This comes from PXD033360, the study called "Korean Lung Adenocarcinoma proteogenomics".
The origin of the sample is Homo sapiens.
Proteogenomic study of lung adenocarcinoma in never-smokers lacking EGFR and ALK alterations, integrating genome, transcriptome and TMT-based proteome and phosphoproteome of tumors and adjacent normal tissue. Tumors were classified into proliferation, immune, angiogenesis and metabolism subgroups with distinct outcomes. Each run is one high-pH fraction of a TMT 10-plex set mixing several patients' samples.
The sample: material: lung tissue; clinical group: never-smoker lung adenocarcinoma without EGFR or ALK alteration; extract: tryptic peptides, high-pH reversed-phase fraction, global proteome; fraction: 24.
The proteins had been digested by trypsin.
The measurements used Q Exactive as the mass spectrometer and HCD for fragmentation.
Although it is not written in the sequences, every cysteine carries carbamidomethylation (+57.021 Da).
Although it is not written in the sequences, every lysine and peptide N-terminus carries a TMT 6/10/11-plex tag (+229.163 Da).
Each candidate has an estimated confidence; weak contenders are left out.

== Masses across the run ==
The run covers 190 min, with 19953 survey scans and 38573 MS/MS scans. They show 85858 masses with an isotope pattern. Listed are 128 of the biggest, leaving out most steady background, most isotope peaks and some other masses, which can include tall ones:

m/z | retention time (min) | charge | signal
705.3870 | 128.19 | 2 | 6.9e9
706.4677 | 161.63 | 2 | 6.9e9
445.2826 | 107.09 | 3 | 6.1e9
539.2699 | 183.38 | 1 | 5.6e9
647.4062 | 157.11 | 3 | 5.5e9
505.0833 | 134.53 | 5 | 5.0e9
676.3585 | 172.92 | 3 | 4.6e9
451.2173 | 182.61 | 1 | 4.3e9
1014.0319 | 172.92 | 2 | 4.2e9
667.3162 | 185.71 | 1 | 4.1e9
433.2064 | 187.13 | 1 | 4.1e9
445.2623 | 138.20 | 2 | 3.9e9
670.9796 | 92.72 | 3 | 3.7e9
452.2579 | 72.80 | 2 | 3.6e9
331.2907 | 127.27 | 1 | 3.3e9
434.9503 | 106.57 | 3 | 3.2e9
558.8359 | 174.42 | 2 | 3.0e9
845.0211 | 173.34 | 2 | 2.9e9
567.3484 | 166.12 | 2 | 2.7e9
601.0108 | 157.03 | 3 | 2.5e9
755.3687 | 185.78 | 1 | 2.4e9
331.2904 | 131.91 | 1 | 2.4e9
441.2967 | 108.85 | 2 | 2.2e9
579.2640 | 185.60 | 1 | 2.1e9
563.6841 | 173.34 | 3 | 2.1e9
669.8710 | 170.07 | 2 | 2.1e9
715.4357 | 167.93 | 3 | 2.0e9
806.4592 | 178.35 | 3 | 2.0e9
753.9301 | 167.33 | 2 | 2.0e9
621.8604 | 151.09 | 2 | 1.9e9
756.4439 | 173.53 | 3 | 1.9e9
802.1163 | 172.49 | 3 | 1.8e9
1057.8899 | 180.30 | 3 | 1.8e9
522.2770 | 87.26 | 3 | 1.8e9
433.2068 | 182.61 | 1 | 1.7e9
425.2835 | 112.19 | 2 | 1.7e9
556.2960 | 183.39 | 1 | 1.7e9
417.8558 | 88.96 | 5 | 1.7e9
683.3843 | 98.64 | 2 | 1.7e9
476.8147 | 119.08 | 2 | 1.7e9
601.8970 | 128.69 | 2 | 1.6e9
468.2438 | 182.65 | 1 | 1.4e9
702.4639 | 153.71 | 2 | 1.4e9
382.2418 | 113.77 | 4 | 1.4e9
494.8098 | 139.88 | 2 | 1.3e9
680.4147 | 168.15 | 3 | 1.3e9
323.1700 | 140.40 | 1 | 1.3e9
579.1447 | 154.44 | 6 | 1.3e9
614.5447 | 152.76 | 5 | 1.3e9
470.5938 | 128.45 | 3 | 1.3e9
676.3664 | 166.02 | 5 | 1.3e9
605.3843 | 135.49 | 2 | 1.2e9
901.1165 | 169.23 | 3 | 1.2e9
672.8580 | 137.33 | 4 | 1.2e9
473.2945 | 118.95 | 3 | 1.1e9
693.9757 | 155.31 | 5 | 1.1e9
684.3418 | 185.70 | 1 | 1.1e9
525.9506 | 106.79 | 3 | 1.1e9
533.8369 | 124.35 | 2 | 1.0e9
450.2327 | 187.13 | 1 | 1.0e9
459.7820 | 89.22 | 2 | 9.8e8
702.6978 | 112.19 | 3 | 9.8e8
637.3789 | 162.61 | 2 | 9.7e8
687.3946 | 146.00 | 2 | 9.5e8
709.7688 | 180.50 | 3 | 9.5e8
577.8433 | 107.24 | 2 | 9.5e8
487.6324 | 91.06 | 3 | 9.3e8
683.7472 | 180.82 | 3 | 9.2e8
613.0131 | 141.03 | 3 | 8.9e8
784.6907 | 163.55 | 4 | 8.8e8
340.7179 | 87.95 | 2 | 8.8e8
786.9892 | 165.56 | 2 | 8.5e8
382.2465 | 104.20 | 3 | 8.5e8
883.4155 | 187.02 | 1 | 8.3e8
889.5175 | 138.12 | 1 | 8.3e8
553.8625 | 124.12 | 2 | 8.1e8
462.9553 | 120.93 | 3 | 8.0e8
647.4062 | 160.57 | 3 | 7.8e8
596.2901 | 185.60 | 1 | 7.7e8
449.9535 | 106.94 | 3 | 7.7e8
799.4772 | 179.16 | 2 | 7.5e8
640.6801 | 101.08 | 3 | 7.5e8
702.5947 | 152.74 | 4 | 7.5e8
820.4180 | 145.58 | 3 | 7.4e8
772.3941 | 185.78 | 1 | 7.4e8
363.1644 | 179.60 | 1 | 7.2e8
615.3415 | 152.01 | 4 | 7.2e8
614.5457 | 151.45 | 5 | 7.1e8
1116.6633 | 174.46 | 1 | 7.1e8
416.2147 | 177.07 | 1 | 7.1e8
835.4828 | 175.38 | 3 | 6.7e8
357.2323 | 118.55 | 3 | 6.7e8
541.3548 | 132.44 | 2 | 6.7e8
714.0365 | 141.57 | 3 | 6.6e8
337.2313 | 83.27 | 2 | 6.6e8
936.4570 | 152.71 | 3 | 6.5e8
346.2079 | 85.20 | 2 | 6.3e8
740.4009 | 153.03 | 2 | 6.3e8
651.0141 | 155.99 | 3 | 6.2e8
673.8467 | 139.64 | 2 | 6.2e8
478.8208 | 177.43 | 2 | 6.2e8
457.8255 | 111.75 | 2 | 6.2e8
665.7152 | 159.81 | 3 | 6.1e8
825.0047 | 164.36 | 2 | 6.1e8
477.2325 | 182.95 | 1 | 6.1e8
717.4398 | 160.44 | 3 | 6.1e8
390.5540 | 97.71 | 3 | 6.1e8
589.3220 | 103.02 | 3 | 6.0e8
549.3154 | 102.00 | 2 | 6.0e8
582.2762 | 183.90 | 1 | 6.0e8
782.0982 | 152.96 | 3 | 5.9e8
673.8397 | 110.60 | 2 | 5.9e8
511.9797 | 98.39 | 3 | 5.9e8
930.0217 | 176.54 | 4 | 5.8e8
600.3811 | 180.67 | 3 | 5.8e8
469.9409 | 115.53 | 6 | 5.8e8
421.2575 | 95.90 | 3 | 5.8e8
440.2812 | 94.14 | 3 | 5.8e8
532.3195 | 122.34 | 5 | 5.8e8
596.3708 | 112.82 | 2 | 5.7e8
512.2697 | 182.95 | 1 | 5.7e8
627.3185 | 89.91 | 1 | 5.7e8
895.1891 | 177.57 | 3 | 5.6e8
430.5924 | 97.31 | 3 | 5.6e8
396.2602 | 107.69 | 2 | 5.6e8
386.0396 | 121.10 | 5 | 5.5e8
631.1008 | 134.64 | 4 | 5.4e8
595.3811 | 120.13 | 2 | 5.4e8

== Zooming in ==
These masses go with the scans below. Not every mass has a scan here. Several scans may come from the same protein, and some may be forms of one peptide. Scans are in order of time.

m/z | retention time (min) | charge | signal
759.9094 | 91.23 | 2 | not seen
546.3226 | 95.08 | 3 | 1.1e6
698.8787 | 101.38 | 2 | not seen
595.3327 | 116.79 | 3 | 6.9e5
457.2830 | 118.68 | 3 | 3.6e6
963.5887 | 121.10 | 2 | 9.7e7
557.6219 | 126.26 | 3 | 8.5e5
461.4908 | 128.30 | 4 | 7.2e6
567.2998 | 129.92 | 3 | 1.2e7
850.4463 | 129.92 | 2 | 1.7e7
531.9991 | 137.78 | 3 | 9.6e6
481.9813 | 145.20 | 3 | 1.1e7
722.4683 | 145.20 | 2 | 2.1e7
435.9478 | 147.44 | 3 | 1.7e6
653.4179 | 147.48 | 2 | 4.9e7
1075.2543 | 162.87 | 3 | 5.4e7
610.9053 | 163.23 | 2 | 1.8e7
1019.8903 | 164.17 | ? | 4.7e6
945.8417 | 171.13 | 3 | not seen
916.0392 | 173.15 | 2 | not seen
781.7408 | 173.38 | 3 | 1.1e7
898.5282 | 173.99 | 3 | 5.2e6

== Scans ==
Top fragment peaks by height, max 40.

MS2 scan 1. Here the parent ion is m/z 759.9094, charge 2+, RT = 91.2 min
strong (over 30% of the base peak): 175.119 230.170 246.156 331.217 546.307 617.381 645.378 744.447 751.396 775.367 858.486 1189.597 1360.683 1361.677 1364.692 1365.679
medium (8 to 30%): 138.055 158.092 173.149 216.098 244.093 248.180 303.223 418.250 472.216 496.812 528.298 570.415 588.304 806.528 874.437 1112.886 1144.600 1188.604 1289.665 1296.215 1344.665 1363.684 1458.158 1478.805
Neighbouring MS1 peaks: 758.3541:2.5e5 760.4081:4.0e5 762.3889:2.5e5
Fragment matches: y1-NH3 = 158.092 | y1 = 175.119 | int SQ = 216.098 | cleaved tag = 230.170 | int NE = 244.093 | y2 = 246.156 | a1 = 303.223 | b1 = 331.217 | b2 = 418.250 | y4-NH3 = 472.216 | b3-H2O = 528.298 | b3 = 546.307 | a4 = 617.381 | b4 = 645.378 | b5 = 744.447 | precursor-NH3 2+ = 751.396 | y7 = 775.367 | b6 = 858.486 | y8 = 874.437 | b9 = 1144.600 | y11 = 1188.604
Call: TSQVVNTANEAR (very high, 99%)
Protein: Inter-alpha-trypsin inhibitor heavy chain H1 (ITIH1, P19827)

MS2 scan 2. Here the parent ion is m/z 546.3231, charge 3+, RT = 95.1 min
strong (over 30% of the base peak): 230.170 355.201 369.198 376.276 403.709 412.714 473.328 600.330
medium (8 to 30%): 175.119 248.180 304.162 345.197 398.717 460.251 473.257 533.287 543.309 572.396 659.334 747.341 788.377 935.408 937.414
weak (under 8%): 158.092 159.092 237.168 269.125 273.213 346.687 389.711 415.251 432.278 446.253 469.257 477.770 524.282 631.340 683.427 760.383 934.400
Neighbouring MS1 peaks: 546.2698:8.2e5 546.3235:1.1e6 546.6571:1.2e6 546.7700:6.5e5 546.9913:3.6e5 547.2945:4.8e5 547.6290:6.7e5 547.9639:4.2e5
Fragment matches: cleaved tag = 230.170 | y2 2+ = 237.168 | a1 = 273.213 | b5 2+ = 369.198 | y1 = 376.276 | b6-H2O 2+ = 403.709 | b6 2+ = 412.714 | b2 = 415.251 | y10 3+ = 446.253 | b7-H2O 2+ = 460.251 | b7 2+ = 469.257 | y2 = 473.328 | b8-H2O 2+ = 524.282 | b8 2+ = 533.287 | b3 = 543.309 | y3 = 572.396 | b4 = 600.330 | b10 2+ = 631.340 | y4-NH3 = 683.427
Call: ANQGHSLQVPK (very high, 99%)
Protein: tRNA 2'-phosphotransferase 1 (TRPT1, Q86TN4)

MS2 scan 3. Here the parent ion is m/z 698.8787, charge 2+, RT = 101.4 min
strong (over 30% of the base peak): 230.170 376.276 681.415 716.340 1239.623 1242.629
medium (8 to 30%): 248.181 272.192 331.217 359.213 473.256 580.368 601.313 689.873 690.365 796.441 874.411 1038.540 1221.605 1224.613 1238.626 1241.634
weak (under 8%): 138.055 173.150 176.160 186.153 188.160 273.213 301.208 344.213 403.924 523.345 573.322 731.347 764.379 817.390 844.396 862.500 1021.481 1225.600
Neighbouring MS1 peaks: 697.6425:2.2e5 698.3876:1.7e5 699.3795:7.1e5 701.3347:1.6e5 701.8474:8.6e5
Fragment matches: cleaved tag = 230.170 | a1 = 331.217 | b1 = 359.213 | y1 = 376.276 | b2 = 473.256 | y2 = 523.345 | a3 = 573.322 | y3 = 580.368 | b3 = 601.313 | y4 = 681.415 | precursor-H2O 2+ = 689.873 | precursor-NH3 2+ = 690.365 | b4 = 716.340 | y5 = 796.441 | b5 = 817.390 | b6 = 874.411 | b7 = 1021.481 | y7 = 1038.540
Call: ENQDTGFK (very high, 99%)
Protein: Ral GTPase-activating protein subunit alpha-2 (RALGAPA2, Q2PPJ7)

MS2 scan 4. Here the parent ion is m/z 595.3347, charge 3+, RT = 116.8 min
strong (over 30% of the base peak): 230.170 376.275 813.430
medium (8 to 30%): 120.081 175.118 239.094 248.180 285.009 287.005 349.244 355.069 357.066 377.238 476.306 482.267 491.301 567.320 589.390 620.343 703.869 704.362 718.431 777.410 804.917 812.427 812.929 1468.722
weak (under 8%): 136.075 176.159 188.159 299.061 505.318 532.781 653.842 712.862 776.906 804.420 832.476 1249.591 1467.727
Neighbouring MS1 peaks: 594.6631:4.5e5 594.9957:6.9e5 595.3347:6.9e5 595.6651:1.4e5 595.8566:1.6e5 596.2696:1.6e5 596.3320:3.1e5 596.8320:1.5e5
Fragment matches: imm(F) = 120.081 | cleaved tag = 230.170 | a1 = 349.244 | y1 = 376.275 | b1 = 377.238 | b2 = 476.306 | y2 = 491.301 | y7 2+ = 532.781 | b3 = 589.390 | y3 = 620.343 | y9 2+ = 653.842 | b4 = 718.431 | b5 = 832.476
Call: FVLENSSREDK isolated at M+2 (very high, 99%)
Protein: Engulfment and cell motility protein 3 (ELMO3, Q96BJ8)

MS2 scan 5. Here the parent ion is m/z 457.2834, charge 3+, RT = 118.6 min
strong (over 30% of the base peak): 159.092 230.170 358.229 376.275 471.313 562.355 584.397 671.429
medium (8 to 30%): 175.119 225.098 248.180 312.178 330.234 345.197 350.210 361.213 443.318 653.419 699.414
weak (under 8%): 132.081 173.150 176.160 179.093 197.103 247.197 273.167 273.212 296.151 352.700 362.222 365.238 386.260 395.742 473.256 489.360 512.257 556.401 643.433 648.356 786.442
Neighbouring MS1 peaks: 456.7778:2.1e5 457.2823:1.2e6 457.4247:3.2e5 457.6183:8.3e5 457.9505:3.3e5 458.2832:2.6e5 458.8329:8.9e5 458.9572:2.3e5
Fragment matches: imm(W) = 159.092 | int SH-CO = 197.103 | int SH = 225.098 | cleaved tag = 230.170 | y2-NH3 2+ = 273.167 | a1 = 330.234 | y3 2+ = 350.210 | b1 = 358.229 | y1 = 376.275 | b5-H2O 2+ = 395.742 | a2 = 443.318 | b2 = 471.313 | a3 = 556.401 | y2 = 562.355 | b3 = 584.397 | a4 = 643.433 | b4-H2O = 653.419 | b4 = 671.429 | y3 = 699.414 | y4 = 786.442
Call: QIISHWK (high, 85%); else QLISHWK (very low, 15%)
These differ only by I and L, which have the same mass.
Protein: Histone acetyltransferase p300 (EP300, Q09472) (or a close relative)

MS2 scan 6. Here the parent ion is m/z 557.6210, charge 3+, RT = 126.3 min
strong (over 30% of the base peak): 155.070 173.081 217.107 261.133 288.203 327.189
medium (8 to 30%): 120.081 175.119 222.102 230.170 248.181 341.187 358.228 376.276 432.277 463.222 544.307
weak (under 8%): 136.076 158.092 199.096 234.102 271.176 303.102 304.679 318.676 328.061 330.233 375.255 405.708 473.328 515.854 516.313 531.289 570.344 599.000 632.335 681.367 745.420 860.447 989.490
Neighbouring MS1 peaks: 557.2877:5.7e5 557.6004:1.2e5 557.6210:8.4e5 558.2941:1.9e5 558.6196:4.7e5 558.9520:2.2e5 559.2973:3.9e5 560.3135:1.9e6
Fragment matches: y1-NH3 = 158.092 | y1 = 175.119 | cleaved tag = 230.170 | y2-NH3 = 271.176 | y2 = 288.203 | a1 = 330.233 | b3 2+ = 341.187 | b1 = 358.228 | b4 2+ = 405.708 | b5 2+ = 463.222 | a2 = 516.313 | y4 = 531.289 | b2 = 544.307 | y5 = 632.335 | b3 = 681.367 | y6 = 745.420 | y7 = 860.447 | y8 = 989.490
Call: QWHEDITQDLR isolated at M+1 (very high, 99%)
Protein: Histone acetyltransferase p300 (EP300, Q09472)

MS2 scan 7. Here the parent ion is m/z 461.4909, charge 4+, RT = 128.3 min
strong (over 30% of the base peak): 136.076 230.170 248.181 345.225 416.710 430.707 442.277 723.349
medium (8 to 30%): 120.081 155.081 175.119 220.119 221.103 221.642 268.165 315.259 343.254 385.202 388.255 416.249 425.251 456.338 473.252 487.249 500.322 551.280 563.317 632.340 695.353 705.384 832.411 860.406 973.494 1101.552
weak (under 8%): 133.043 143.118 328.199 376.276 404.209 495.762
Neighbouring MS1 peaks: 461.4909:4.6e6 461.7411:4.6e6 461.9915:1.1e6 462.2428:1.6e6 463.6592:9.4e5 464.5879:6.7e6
Fragment matches: imm(F) = 120.081 | imm(C(cam)) = 133.043 | imm(Y) = 136.076 | int PG = 155.081 | y1 = 175.119 | y4 2+ = 221.642 | cleaved tag = 230.170 | int PGI = 268.165 | y3-NH3 = 328.199 | y3 = 345.225 | a1 = 388.255 | b1 = 416.249 | y4-NH3 = 425.251 | b4 2+ = 430.707 | y4 = 442.277 | b5 2+ = 487.249 | b6 2+ = 551.280 | b2 = 563.317 | a3 = 695.353 | b3 = 723.349 | a4 = 832.411 | b4 = 860.406 | b5 = 973.494 | b6 = 1101.552
Call: WFCHIQHYPGIR (very high, 99%)
Protein: Eukaryotic translation elongation factor 1 epsilon-1 (EEF1E1, O43324)

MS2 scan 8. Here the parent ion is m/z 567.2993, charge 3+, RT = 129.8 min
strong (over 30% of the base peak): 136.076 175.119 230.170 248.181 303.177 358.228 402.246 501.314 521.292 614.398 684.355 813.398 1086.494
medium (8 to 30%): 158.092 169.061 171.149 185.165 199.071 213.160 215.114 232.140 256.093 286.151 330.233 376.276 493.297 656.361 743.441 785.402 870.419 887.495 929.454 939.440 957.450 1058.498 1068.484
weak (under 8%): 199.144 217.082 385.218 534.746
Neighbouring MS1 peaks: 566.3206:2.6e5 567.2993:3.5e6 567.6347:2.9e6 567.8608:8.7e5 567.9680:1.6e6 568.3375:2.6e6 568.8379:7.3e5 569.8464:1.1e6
Fragment matches: imm(Y) = 136.076 | y1-NH3 = 158.092 | int VV-CO = 171.149 | y1 = 175.119 | int IV-CO = 185.165 | int SE-H2O = 199.071 | int VV = 199.144 | int IV = 213.160 | y2-NH3 = 215.114 | int SE = 217.082 | cleaved tag = 230.170 | y2 = 232.140 | y3-NH3 = 286.151 | y3 = 303.177 | a1 = 330.233 | b1 = 358.228 | y4-NH3 = 385.218 | y4 = 402.246 | a2 = 493.297 | y5 = 501.314 | b2 = 521.292 | y6 = 614.398 | a3 = 656.361 | b3 = 684.355 | y7 = 743.441 | a4 = 785.402 | b4 = 813.398 | b5 = 870.419 | y9 = 887.495 | a6 = 929.454 | b6-H2O = 939.440 | b6 = 957.450 | a7 = 1058.498 | b7-H2O = 1068.484 | b7 = 1086.494
Call: QYYEGSEIVVAGR (very high, 99%)
Protein: Inter-alpha-trypsin inhibitor heavy chain H1 (ITIH1, P19827)

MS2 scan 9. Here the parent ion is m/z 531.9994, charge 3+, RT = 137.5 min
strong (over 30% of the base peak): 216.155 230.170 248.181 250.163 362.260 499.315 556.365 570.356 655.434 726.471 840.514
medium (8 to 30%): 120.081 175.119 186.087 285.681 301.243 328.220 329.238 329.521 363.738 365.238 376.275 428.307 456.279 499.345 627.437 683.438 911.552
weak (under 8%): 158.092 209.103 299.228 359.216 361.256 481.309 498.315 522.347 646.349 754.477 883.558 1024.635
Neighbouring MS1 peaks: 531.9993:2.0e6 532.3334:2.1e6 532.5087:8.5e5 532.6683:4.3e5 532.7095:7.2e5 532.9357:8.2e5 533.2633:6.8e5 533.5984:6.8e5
Fragment matches: none made
Call: no peptide assigned

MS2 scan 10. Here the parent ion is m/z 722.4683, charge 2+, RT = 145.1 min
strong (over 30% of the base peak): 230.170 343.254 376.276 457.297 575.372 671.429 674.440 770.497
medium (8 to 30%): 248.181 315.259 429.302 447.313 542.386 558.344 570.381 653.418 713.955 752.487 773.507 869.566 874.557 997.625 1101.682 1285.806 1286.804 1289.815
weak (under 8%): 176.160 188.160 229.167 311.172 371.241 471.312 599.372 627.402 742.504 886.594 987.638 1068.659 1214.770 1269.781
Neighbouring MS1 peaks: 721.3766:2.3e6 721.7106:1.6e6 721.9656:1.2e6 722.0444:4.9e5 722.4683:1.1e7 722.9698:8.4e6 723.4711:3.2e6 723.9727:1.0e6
Fragment matches: cleaved tag = 230.170 | a1 = 315.259 | b1 = 343.254 | y1 = 376.276 | a2 = 429.302 | y2 = 447.313 | b2 = 457.297 | a3 = 542.386 | y3-NH3 = 558.344 | b3 = 570.381 | y3 = 575.372 | b4-H2O = 653.418 | b4 = 671.429 | y4 = 674.440 | precursor-NH3 2+ = 713.955 | a5 = 742.504 | b5-H2O = 752.487 | b5 = 770.497 | y5 = 773.507 | b6 = 869.566 | y6 = 874.557 | y7 = 987.638 | b7 = 997.625 | b8 = 1068.659 | y8 = 1101.682
Call: LNITVVQAK (very high, 99%)
Protein: Toll-interacting protein (TOLLIP, Q9H0E2)

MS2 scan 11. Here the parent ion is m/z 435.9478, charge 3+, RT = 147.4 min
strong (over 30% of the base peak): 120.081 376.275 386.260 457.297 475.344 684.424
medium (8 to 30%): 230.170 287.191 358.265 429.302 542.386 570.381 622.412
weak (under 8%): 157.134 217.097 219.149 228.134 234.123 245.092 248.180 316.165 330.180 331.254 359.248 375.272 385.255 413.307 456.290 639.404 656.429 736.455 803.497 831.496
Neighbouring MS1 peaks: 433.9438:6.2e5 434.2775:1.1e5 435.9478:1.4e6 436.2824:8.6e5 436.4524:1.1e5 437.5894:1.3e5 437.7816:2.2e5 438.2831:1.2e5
Fragment matches: imm(F) = 120.081 | int IN = 228.134 | cleaved tag = 230.170 | b1 = 287.191 | a2 = 358.265 | y1-NH3 = 359.248 | y1 = 376.275 | b2 = 386.260 | a3 = 429.302 | b3 = 457.297 | y2 = 475.344 | a4 = 542.386 | b4 = 570.381 | y3 = 622.412 | a5 = 656.429 | b5 = 684.424 | y4 = 736.455 | a6 = 803.497 | b6 = 831.496
Call: GVAINFVK (very high, 99%)
Protein: Eukaryotic initiation factor 4A-III (EIF4A3, P38919)

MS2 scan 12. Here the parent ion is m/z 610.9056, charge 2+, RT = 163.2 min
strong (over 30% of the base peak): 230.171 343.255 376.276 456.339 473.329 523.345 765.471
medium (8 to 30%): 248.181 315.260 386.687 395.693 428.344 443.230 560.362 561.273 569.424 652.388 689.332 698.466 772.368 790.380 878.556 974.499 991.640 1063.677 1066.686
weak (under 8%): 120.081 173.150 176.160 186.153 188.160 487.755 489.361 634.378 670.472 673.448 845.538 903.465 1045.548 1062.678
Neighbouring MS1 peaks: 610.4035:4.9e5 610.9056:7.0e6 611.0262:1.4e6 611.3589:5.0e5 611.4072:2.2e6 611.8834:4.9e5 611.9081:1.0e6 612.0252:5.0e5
Fragment matches: cleaved tag = 230.171 | a1 = 315.260 | b1 = 343.255 | y1 = 376.276 | a2 = 428.344 | b2 = 456.339 | b3 = 569.424 | b4 = 670.472
Call: LLLTSSK isolated at M+1 (high, 95%)
Protein: DNA repair protein RAD51 homolog 2 (RAD51B, O15315)

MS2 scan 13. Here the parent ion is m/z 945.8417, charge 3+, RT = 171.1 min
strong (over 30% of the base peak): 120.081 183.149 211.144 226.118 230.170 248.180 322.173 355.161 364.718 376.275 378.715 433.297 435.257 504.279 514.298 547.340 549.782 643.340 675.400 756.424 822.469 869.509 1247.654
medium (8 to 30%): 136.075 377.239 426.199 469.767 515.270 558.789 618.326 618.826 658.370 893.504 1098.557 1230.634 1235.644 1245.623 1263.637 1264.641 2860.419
Fragment matches: imm(F) = 120.081 | int PL-CO = 183.149 | int PL = 211.144 | int PQ = 226.118 | cleaved tag = 230.170 | b3 2+ = 322.173 | int PQE = 355.161 | y1 = 376.275 | b1 = 377.239 | b4 2+ = 378.715 | int PQEA = 426.199 | y2 = 433.297 | b5 2+ = 435.257 | b2 = 514.298 | b6 2+ = 515.270 | y3 = 547.340 | b7-H2O 2+ = 549.782 | b7 2+ = 558.789 | b3 = 643.340 | y4-NH3 = 658.370 | y4 = 675.400 | b4 = 756.424 | y5 = 822.469 | b5 = 869.509 | y6 = 893.504 | b7-H2O = 1098.557 | y9-NH3 = 1230.634 | a8 = 1235.644 | b8-H2O = 1245.623 | y9 = 1247.654 | b8 = 1263.637 | b8 isotope = 1264.641
Call: FHEILCSFPLIPQEAFQNGK isolated at M+2 (very high, 99%)
Protein: Cap-specific mRNA (nucleoside-2'-O-)-methyltransferase 2 (CMTR2, Q8IYT2)

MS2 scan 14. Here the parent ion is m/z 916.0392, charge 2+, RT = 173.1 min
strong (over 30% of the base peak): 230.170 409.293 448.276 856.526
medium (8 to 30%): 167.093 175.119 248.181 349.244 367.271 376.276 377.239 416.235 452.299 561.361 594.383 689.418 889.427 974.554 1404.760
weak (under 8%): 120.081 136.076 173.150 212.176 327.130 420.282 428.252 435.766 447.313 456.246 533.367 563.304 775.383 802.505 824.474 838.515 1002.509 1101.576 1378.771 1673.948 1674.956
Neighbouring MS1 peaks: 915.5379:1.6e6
Fragment matches: imm(F) = 120.081 | y1 = 175.119 | cleaved tag = 230.170 | a1 = 349.244 | b1 = 377.239 | a2 = 420.282 | b2 = 448.276 | int PSTGL = 456.246 | a3 = 533.367 | b3 = 561.361 | b4 = 689.418 | b5 = 802.505 | y8-H2O = 838.515 | y8 = 856.526 | b7 = 974.554
Call: FALQLGDPSTGLLIR isolated at M+1 (very high, 99%)
Protein: tRNA 2'-phosphotransferase 1 (TRPT1, Q86TN4)

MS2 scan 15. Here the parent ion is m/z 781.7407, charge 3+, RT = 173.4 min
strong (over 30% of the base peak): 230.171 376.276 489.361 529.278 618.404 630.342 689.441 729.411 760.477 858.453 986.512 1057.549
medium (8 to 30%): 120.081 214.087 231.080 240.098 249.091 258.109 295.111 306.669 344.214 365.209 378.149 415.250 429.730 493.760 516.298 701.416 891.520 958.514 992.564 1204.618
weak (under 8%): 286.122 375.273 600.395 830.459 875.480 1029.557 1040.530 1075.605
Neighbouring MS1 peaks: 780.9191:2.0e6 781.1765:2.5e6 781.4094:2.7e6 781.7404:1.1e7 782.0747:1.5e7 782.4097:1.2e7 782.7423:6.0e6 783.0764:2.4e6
Fragment matches: imm(F) = 120.081 | cleaved tag = 230.171 | int M(ox)T-H2O = 231.080 | int EQ-H2O = 240.098 | int M(ox)T = 249.091 | int EQ = 258.109 | int FM(ox) = 295.111 | b1 = 344.214 | y1 = 376.276 | b2 = 415.250 | y2 = 489.361 | b3 = 516.298 | y3-H2O = 600.395 | y3 = 618.404 | b4 = 630.342 | y4 = 689.441 | a5 = 701.416 | b5 = 729.411 | y5 = 760.477 | a6 = 830.459 | b6 = 858.453 | y6 = 891.520 | a7 = 958.514 | b7 = 986.512 | y7 = 992.564 | a8 = 1029.557 | b8-NH3 = 1040.530 | b8 = 1057.549 | y8-CH4SO = 1075.605 | b9 = 1204.618
Call: NATNVEQAFM(ox)TMAAEIK (very high, 99%)
Protein: Ras-related protein Rab-1B (RAB1B, Q9H0U4) (or a close relative)

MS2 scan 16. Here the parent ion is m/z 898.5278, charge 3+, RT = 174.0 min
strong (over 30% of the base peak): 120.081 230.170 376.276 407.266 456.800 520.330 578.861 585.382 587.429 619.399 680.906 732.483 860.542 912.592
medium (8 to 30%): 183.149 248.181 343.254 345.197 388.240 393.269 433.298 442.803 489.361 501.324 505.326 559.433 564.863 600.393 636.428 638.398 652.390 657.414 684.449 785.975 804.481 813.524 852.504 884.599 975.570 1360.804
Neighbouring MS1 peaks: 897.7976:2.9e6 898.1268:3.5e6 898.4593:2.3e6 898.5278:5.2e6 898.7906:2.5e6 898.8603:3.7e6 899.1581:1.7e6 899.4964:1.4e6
Fragment matches: imm(F) = 120.081 | cleaved tag = 230.170 | y1 = 376.276 | b3 2+ = 407.266 | y2 = 433.298 | b4 2+ = 456.800 | b5 2+ = 505.326 | y3 = 520.330 | a1 = 559.433 | b6 2+ = 578.861 | b1 = 587.429 | y4 = 619.399 | b7 2+ = 652.390 | b8 2+ = 680.906 | y5 = 732.483 | b10 2+ = 785.975 | b3 = 813.524 | y7 = 860.542 | a4 = 884.599 | b4 = 912.592 | y8 = 975.570 | b8 = 1360.804
Call: KPEVPFFGPLFDGAIVSGK isolated at M+1 (very high, 99%)
Protein: Ral GTPase-activating protein subunit alpha-2 (RALGAPA2, Q2PPJ7)

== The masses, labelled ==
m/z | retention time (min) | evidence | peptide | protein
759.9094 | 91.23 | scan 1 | TSQVVNTANEAR | ITIH1
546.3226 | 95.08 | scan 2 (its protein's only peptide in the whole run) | ANQGHSLQVPK | TRPT1 (rests on one peptide)
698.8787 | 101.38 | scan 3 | ENQDTGFK | RALGAPA2
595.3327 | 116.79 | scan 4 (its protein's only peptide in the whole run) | FVLENSSREDK isolated at M+2 | ELMO3 (rests on one peptide)
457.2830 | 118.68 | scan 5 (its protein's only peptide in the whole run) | QIISHWK | EP300 (or a close relative) (rests on one peptide)
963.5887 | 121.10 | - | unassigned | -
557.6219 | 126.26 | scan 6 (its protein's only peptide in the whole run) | QWHEDITQDLR isolated at M+1 | EP300 (rests on one peptide)
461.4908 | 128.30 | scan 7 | WFCHIQHYPGIR | EEF1E1
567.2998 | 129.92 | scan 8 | QYYEGSEIVVAGR | ITIH1
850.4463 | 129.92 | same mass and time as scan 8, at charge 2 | QYYEGSEIVVAGR | ITIH1
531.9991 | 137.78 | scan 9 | unassigned | -
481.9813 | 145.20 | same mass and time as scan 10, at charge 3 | LNITVVQAK | TOLLIP
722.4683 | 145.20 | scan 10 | LNITVVQAK | TOLLIP
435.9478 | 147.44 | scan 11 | GVAINFVK | EIF4A3
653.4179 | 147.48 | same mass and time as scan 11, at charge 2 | GVAINFVK | EIF4A3
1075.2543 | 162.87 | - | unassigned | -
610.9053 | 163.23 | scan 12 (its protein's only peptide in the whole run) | LLLTSSK isolated at M+1 | RAD51B (rests on one peptide)
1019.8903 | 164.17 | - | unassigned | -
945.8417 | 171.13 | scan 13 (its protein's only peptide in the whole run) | FHEILCSFPLIPQEAFQNGK isolated at M+2 | CMTR2 (rests on one peptide)
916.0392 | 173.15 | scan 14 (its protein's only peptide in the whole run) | FALQLGDPSTGLLIR isolated at M+1 | TRPT1 (rests on one peptide)
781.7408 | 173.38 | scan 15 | NATNVEQAFM(ox)TMAAEIK | RAB1B (or a close relative)
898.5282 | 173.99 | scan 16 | KPEVPFFGPLFDGAIVSGK isolated at M+1 | RALGAPA2

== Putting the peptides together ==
- Scans 1 and 8: 2 peptides of Inter-alpha-trypsin inhibitor heavy chain H1 (ITIH1, P19827). These scans cover residues 72-83 and 502-514 of its 911 residues.
- Scans 2 and 14: 2 peptides of tRNA 2'-phosphotransferase 1 (TRPT1, Q86TN4). These scans cover residues 87-112 of its 253 residues.
- Scans 3 and 16: 2 peptides of Ral GTPase-activating protein subunit alpha-2 (RALGAPA2, Q2PPJ7). These scans cover residues 232-239 and 1787-1805 of its 1873 residues.
- Scans 5 and 6: 2 peptides of Histone acetyltransferase p300 (EP300, Q09472). These scans cover residues 398-404 and 570-580 of its 2414 residues. 1 of the peptides could also come from a close relative.